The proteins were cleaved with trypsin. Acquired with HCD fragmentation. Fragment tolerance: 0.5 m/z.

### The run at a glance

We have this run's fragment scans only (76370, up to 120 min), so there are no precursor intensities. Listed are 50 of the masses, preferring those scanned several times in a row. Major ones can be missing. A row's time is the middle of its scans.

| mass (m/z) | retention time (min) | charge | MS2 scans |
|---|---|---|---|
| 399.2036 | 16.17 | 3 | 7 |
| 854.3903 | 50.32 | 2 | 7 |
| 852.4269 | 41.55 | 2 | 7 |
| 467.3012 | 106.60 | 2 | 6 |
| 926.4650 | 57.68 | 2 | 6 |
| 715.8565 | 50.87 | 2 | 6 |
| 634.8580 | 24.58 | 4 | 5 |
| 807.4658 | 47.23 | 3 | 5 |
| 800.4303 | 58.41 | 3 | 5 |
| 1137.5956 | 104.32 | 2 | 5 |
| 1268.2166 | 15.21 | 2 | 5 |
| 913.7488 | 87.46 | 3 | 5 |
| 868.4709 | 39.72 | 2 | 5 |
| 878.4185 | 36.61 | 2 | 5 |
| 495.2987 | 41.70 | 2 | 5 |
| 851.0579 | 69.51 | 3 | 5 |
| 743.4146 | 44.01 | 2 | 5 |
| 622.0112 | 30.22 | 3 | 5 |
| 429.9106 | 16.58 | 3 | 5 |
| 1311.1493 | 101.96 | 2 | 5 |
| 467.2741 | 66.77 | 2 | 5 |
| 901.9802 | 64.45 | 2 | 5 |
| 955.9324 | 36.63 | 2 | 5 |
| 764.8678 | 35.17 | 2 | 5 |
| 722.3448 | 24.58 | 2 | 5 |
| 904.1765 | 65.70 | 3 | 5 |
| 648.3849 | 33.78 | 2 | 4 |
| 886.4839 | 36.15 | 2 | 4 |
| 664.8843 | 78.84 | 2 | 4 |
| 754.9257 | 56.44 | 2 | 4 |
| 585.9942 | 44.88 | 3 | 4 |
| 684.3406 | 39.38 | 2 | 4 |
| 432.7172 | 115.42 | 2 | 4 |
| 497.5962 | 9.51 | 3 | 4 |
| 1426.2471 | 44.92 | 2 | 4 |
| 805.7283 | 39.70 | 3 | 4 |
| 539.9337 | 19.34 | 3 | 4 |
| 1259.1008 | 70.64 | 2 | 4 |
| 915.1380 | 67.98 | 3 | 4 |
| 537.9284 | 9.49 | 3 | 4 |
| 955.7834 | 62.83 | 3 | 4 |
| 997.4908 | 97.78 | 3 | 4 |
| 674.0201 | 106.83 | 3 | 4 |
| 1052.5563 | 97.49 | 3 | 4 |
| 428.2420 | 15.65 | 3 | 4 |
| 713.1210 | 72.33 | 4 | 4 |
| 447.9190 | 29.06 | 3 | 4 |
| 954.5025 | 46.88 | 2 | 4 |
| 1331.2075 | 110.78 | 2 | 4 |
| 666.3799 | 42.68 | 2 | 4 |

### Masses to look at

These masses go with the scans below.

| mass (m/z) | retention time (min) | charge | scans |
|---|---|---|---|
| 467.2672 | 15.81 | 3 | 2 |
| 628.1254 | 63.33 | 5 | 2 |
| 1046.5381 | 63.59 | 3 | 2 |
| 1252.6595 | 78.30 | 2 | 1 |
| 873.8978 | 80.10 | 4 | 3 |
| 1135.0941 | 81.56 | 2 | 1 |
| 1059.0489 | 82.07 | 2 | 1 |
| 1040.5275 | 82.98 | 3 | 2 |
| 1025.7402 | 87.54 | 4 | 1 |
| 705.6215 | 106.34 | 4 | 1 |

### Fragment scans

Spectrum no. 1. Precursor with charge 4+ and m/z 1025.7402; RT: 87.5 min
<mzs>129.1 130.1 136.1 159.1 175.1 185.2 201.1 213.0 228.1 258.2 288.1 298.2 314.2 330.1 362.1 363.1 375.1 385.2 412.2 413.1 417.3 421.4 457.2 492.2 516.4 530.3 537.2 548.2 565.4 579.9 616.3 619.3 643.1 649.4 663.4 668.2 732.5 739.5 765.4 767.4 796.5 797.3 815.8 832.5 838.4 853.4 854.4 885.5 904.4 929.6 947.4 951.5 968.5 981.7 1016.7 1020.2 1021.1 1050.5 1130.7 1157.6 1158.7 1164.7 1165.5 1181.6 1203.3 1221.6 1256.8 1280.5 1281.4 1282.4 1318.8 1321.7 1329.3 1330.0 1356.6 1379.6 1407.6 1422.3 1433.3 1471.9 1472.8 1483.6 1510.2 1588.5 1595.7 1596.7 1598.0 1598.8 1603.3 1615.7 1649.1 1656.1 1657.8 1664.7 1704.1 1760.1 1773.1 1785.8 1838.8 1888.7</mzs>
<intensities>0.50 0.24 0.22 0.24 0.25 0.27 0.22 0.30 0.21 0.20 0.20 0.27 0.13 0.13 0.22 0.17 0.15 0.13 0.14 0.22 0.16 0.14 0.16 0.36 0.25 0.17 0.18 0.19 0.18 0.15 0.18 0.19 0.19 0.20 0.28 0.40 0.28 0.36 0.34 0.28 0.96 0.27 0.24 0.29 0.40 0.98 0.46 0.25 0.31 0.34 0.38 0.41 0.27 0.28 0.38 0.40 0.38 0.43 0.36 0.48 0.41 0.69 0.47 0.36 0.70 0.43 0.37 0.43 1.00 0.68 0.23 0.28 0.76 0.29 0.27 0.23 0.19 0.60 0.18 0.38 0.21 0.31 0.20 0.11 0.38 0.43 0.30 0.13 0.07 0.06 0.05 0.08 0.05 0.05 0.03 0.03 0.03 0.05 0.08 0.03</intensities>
Marked peaks:
Imm-Y	136.1
y1+	175.1
b2+	258.2
b3+	421.4
b4+	492.2
y5+	537.2
y6+	668.2
b15++	765.4
y7+	767.4
b8+	904.4
y25+++	981.7
b11+	1157.6
b11+ 13C	1158.7
y19++	1164.7
y32+++	1203.3
y20++	1221.6
b12+	1256.8
y34+++	1281.4
y22++	1329.3
y24++	1422.3
y25++	1471.9
y29++	1656.1
b29-H2O++	1657.8
b31-H2O++	1773.1
Proposed peptide: KEYAPAEDPGVVSVSEIYQYYKEHGYETVVMGASFR with an M+1 precursor
ID confidence: low
Other possibilities: KEYAPAEDPGVVSVSEIYQ(+0.98)YYKEHGYETVVMGASFR, very low
Either deamidation, or the instrument picked a heavier isotope.

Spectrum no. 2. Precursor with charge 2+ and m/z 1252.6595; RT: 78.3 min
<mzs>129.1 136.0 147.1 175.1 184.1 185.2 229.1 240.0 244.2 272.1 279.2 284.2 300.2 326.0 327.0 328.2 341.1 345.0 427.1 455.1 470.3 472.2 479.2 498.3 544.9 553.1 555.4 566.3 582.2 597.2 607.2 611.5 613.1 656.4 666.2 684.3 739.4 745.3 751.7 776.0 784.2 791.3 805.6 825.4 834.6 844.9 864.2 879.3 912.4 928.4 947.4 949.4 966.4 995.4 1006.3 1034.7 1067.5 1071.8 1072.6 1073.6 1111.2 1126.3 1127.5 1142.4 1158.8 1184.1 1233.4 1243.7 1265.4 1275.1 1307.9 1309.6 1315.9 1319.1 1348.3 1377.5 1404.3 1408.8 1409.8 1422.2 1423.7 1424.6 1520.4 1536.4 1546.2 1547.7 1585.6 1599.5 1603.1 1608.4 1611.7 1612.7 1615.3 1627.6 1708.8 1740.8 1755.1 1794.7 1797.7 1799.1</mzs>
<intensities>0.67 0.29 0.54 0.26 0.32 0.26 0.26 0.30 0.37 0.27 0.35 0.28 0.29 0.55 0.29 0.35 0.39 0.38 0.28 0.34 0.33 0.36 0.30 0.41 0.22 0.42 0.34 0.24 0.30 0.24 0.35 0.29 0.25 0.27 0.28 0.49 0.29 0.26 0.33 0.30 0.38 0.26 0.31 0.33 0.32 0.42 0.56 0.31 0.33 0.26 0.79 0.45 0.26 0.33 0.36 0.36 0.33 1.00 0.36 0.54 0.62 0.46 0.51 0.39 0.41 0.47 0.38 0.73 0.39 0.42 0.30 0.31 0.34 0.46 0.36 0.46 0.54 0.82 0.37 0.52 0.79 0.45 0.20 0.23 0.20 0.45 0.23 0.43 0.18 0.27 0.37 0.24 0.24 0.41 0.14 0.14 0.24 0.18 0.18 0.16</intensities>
Marked peaks:
y1+	175.1
b3+	284.2
b5+	498.3
y5+	553.1
b10-NH3+	949.4
b10+	966.4
y11+	995.4
y12+	1126.3
b14+	1377.5
y15+	1423.7
y15+ 13C	1424.6
y17+	1608.4
Proposed peptide: LAVDVIVNAANPSLMGGGGVDGAIHR with an M+1 precursor
ID confidence: moderate
Other possibilities: LAVDVIVN(+0.98)AANPSLMGGGGVDGAIHR, very low
Either deamidation, or the instrument picked a heavier isotope.

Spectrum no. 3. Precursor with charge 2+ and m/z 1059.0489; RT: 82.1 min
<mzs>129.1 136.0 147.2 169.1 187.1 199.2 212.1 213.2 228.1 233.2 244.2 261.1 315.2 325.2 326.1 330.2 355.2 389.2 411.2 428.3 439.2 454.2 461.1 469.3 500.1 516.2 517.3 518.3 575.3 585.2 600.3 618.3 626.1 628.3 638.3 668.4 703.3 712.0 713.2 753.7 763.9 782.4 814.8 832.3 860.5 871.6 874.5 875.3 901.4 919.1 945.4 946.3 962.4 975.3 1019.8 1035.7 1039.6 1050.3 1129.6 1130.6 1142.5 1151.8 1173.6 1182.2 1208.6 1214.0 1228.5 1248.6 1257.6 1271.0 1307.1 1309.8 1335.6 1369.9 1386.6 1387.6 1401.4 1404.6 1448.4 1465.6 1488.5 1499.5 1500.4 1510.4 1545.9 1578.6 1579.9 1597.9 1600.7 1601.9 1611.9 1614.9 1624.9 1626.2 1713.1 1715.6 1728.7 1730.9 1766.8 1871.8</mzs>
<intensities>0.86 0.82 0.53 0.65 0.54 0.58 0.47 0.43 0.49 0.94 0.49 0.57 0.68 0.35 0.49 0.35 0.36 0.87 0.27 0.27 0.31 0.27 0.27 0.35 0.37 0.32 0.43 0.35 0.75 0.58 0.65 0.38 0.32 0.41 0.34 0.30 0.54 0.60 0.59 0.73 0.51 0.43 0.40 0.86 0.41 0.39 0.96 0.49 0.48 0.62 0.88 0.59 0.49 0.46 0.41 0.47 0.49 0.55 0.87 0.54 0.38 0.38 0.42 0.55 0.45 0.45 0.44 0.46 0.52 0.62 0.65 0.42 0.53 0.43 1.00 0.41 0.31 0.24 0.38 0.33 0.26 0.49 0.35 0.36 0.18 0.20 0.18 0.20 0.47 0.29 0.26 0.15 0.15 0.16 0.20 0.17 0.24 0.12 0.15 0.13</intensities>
Marked peaks:
a2+	233.2
b2+	261.1
b3+	389.2
b4+	517.3
y5+	575.3
b5+	618.3
y6+	703.3
y7+	832.3
b7+	860.5
y8+	945.4
y8+ 13C	946.3
prec-H2O++	1050.3
y10+	1129.6
y10+ 13C	1130.6
y11+	1257.6
y12+	1386.6
y12+ 13C	1387.6
y14+	1600.7
y14+ 13C	1601.9
y15+	1728.7
Proposed peptide: M(+15.99)LQQTIEQALLEQGRITE
ID confidence: very high

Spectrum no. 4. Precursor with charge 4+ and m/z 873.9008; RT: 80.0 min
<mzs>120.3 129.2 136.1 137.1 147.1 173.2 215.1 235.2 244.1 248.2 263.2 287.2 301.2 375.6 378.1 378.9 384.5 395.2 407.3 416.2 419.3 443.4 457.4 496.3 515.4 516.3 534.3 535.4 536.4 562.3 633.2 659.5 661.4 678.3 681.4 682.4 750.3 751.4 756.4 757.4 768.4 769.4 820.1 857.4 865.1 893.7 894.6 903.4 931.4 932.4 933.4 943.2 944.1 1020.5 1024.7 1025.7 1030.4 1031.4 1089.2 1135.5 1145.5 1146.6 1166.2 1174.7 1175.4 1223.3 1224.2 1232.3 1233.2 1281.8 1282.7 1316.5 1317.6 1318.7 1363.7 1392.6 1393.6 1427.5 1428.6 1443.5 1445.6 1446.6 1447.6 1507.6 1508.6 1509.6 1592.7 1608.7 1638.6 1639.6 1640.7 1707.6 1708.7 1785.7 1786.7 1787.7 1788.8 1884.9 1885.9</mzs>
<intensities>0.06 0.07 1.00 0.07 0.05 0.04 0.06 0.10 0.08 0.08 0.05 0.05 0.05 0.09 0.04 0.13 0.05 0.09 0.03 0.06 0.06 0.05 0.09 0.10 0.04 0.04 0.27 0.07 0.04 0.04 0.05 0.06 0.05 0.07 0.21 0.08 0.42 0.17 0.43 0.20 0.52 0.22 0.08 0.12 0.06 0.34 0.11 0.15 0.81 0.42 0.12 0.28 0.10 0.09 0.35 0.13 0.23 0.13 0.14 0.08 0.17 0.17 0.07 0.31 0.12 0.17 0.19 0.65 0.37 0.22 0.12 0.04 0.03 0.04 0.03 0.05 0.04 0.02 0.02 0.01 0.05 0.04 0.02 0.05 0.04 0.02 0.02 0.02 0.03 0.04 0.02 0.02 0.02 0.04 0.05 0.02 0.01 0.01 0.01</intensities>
Marked peaks:
Imm-Y	136.1
y1+	147.1
y2+	248.2
y6++	378.9
y3+	395.2
b3+	419.3
b7-H2O++	457.4
y4+	496.3
b4+	534.3
b4+ 13C	535.4
y5+	659.5
b5+	681.4
b5+ 13C	682.4
b6-H2O+	750.3
y6+	756.4
y6+ 13C	757.4
b6+	768.4
b6+ 13C	769.4
y13++	820.1
y7+	857.4
y14++	893.7
b7+	931.4
b7+ 13C	932.4
y15++	943.2
y8+	1020.5
y16++	1024.7
b8+	1030.4
b8+ 13C	1031.4
y17++	1089.2
y9+	1135.5
b9+	1145.5
y19++	1174.7
y20-H2O++	1223.3
y20++	1232.3
y21++	1281.8
b11+	1316.5
b11+ 13C	1317.6
b21++	1318.7
y11+	1392.6
y11+ 13C	1393.6
b12+	1445.6
b12+ 13C	1446.6
y12+	1507.6
y12+ 13C	1508.6
b13+	1608.7
y13+	1638.6
y13+ 13C	1639.6
y14+	1785.7
y15+	1884.9
y15+ 13C	1885.9
Proposed peptide: RYVDFSYVDGNEYVFMDKEDYTPYTFTK
ID confidence: high

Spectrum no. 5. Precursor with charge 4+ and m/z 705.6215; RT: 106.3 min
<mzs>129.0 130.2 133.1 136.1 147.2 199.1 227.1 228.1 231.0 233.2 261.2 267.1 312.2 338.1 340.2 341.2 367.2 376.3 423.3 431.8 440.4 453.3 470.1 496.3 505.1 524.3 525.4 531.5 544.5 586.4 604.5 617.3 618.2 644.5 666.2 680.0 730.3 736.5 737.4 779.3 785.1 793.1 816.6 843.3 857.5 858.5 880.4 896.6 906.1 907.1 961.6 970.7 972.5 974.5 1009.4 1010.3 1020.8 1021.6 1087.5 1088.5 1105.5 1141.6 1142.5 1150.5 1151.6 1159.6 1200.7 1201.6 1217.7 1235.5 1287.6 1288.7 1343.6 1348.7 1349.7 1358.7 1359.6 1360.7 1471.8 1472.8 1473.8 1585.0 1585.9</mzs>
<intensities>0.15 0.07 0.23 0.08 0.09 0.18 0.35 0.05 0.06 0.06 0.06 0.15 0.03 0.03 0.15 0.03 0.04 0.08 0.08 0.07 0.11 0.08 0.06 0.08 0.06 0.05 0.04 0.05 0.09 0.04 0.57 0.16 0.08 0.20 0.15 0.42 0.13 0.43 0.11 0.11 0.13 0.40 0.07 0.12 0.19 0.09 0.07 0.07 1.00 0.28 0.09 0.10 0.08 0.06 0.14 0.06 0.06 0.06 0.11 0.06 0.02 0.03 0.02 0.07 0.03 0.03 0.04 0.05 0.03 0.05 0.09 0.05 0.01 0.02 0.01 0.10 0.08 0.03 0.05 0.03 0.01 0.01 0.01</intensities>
Marked peaks:
y1-H2O+	129.0
Imm-Y	136.1
y1+	147.2
a2+	267.1
b3+	423.3
b8-H2O++	496.3
b8++	505.1
y9++	544.5
y16+++	604.5
y5+	617.3
y11++	644.5
b5+	666.2
y12++	680.0
y6+	730.3
y13++	736.5
b6+	779.3
y14++	793.1
y7+	843.3
y15++	857.5
b7+	880.4
y16++	906.1
y17-H2O++	961.6
y17++	970.7
y8+	972.5
b8+	1009.4
b8+ 13C	1010.3
y9+	1087.5
y10+	1200.7
b10+	1235.5
y11+	1287.6
y11+ 13C	1288.7
y12+	1358.7
y12+ 13C	1359.6
y13+	1471.8
y13+ 13C	1472.8
y14+	1585.0
y14+ 13C	1585.9
Proposed peptide: MYKENITEPEILASLDELIGRWAK
ID confidence: very high

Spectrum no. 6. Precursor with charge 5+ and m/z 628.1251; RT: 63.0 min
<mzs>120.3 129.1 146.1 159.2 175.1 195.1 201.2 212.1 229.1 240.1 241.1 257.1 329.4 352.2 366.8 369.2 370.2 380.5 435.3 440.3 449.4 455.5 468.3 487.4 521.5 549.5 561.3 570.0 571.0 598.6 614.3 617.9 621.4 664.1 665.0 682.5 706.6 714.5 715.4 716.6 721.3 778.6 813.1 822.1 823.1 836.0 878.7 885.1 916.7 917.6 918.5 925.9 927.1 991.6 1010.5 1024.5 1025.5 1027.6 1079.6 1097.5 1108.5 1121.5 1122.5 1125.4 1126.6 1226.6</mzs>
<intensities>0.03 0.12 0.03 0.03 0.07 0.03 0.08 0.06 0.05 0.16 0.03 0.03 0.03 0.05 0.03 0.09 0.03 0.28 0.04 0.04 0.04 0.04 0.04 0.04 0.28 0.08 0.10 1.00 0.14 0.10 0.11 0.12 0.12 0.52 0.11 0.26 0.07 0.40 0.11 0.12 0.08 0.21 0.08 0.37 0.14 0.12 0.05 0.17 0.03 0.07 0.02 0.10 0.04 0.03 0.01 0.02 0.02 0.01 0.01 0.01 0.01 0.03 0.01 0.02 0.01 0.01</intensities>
Marked peaks:
Imm-F	120.3
b2++	129.1
y1+	175.1
a2+	229.1
b2-NH3+	240.1
b2+	257.1
b3-NH3+	369.2
b3-NH3+ 13C	370.2
b4-NH3+	468.3
y4+	487.4
y9++	521.5
y10++	570.0
b5-H2O+	614.3
y12++	664.1
b11-H2O++	682.5
y13++	714.5
y14++	778.6
y15-H2O++	813.1
y15++	822.1
y22+++	836.0
y16++	878.7
y23+++	885.1
b16-NH3++ or b16-H2O++	925.9
y9-NH3+	1024.5
y9-NH3+ 13C	1025.5
Proposed peptide: QQEVFDLIRDHISQTGMPPTRAEIAQR
ID confidence: very high

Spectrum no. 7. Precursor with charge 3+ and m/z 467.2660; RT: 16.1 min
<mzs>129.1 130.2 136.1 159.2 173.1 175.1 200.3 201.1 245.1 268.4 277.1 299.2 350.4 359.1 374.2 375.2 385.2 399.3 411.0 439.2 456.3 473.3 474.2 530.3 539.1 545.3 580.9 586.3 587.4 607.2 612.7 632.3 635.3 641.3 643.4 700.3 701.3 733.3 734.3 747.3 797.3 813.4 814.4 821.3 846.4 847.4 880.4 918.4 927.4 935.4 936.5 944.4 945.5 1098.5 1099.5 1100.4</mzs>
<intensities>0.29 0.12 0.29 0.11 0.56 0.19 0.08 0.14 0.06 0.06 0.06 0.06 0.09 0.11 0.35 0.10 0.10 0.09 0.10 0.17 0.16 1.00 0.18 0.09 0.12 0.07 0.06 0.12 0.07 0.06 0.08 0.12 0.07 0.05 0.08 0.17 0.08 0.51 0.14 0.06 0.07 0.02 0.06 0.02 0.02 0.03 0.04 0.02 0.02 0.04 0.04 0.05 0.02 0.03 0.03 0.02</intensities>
Marked peaks:
y1+	175.1
b5++	277.1
y3+	374.2
y3+ 13C	375.2
b4-NH3+	439.2
b4+	456.3
y4+	473.3
y4+ 13C	474.2
y5+	586.3
y6+ or b6+	700.3
b7+	814.4
y7+	847.4
y8+	944.4
y8+ 13C	945.5
Proposed peptide: KGK(+43.01)VPM(+15.99)NIVAQR
ID confidence: moderate
Other possibilities: K(+43.01)GKVPM(+15.99)NIVAQR, very low
The fragments leave the site open.

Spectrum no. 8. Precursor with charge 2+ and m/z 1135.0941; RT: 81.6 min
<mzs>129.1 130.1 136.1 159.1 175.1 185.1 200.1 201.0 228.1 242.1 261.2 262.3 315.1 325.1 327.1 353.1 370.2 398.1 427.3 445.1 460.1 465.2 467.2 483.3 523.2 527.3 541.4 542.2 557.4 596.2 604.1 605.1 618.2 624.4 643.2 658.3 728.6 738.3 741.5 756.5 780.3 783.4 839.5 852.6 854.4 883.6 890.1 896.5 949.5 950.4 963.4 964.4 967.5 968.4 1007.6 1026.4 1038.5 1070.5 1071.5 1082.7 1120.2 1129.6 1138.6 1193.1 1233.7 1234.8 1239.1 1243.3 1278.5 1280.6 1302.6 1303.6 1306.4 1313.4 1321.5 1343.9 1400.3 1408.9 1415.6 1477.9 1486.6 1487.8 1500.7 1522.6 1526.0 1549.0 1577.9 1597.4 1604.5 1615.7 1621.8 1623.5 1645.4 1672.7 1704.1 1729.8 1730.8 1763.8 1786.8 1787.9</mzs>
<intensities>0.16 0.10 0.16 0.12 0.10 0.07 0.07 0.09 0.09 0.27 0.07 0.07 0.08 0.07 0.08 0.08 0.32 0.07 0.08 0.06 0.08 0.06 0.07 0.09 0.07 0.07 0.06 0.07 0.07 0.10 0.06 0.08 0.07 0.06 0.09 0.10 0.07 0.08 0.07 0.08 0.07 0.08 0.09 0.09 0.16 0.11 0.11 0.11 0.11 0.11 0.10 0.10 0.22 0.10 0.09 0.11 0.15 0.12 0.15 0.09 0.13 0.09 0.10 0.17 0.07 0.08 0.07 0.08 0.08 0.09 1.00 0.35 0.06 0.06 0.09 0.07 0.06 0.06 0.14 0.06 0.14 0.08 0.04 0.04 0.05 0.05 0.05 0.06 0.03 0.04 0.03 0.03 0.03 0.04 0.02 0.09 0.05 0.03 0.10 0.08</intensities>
Marked peaks:
b2+	242.1
b3-NH3+	353.1
b3+	370.2
b4-H2O+	465.2
b4+	483.3
b5-NH3+	523.2
b8+	783.4
b9+	854.4
b10-H2O+	949.5
b10-NH3+ or y18++	950.4
y8+	963.4
b10+	967.5
b10+ 13C	968.4
y11+	1302.6
y11+ 13C	1303.6
y12+	1415.6
y13+	1486.6
y14+	1615.7
y15+	1672.7
y16+	1729.8
y16+ 13C	1730.8
y17+	1786.8
y17+ 13C	1787.9
Proposed peptide: LQQLGGGEAIPLEGREENIVF
ID confidence: very high

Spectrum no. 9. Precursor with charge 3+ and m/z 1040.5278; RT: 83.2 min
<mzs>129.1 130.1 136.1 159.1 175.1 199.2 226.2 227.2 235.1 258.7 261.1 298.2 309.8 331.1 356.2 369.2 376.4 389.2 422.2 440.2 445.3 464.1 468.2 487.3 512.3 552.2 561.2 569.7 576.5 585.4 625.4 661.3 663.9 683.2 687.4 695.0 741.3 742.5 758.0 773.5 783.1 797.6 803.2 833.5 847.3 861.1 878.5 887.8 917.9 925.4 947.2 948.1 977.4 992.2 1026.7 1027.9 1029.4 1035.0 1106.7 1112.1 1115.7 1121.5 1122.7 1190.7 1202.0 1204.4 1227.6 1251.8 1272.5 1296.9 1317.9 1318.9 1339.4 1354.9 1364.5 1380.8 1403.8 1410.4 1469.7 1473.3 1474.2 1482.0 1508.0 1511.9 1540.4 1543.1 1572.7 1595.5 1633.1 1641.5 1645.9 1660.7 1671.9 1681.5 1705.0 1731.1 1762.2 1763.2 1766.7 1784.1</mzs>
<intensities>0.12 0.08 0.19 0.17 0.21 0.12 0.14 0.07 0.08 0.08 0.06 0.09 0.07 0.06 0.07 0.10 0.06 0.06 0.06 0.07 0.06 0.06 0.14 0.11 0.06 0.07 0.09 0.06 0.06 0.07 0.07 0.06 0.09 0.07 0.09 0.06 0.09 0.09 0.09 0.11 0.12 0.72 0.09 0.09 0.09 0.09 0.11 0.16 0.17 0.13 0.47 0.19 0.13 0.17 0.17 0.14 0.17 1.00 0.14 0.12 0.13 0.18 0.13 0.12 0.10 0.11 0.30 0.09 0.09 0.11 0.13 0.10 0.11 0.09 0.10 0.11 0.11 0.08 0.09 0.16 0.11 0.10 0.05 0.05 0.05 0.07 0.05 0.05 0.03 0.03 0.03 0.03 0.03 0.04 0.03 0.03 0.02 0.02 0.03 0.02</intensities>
Relative to scan 6, this peptide measures about 17.03 Da lighter. The peaks in common include that scan's y1+, y4+ and y12++.
Marked peaks:
y1+	175.1
y3-H2O+	356.2
b3+	369.2
a4+	440.2
b4+	468.2
y4+	487.3
y12++	663.9
y6+	687.4
b13++	783.1
y21+++	797.6
b14++	847.3
y16++ or b23+++	878.5
y24+++ or b16-NH3++	917.9
y17++	947.2
prec-H2O+++	1035.0
b10+	1227.6
b11+	1364.5
b26++	1473.3
Proposed peptide: (-17.03)-QQEVFDLIRDHISQTGMPPTRAEIAQR
ID confidence: very high

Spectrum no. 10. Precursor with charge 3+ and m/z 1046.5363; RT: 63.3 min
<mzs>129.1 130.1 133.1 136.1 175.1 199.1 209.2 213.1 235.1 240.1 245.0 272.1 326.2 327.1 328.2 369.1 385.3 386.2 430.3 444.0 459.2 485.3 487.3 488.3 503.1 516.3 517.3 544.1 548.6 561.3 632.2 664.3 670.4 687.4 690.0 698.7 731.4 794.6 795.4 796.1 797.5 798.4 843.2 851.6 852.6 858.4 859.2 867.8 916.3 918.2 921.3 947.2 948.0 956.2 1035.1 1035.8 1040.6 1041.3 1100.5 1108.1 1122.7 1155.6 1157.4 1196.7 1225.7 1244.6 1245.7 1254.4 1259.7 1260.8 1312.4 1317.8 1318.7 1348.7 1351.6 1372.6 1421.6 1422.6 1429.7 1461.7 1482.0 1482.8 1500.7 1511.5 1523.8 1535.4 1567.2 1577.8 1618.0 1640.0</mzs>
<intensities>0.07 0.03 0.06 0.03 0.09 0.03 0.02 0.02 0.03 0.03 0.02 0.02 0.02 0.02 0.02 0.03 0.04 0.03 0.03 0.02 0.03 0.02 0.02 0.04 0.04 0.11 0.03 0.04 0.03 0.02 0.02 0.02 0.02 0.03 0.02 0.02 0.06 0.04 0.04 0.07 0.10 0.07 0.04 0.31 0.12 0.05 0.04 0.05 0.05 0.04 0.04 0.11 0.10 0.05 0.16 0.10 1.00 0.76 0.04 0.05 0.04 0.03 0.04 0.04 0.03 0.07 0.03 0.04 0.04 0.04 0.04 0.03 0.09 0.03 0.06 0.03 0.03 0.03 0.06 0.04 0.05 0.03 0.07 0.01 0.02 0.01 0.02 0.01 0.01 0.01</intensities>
Marked peaks:
y1+	175.1
b2-NH3+	240.1
b3-NH3+	369.1
b4+	485.3
y4+	487.3
y6+	687.4
y21+++	797.5
y17++	947.2
prec-H2O+++	1040.6
y9+	1041.3
b21++	1225.7
b10+	1244.6
b10+ 13C	1245.7
Proposed peptide: QQEVFDLIRDHISQTGMPPTRAEIAQR with an M+1 precursor
ID confidence: moderate
Other possibilities: QQEVFDLIRDHISQTGMPPTRAEIAQ(+0.98)R, very low
Either deamidation, or the instrument picked a heavier isotope.

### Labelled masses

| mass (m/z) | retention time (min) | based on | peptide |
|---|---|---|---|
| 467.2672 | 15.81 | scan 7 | KGK(+43.01)VPM(+15.99)NIVAQR (site uncertain) |
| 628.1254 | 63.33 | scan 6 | QQEVFDLIRDHISQTGMPPTRAEIAQR |
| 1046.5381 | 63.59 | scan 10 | QQEVFDLIRDHISQTGMPPTRAEIAQR with an M+1 precursor (uncertain) |
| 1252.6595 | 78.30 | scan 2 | LAVDVIVNAANPSLMGGGGVDGAIHR with an M+1 precursor (uncertain) |
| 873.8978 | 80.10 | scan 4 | RYVDFSYVDGNEYVFMDKEDYTPYTFTK |
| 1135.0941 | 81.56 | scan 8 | LQQLGGGEAIPLEGREENIVF |
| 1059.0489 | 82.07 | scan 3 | M(+15.99)LQQTIEQALLEQGRITE |
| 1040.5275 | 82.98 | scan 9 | (-17.03)-QQEVFDLIRDHISQTGMPPTRAEIAQR |
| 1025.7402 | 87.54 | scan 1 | KEYAPAEDPGVVSVSEIYQYYKEHGYETVVMGASFR with an M+1 precursor (uncertain) |
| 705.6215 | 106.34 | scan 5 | MYKENITEPEILASLDELIGRWAK |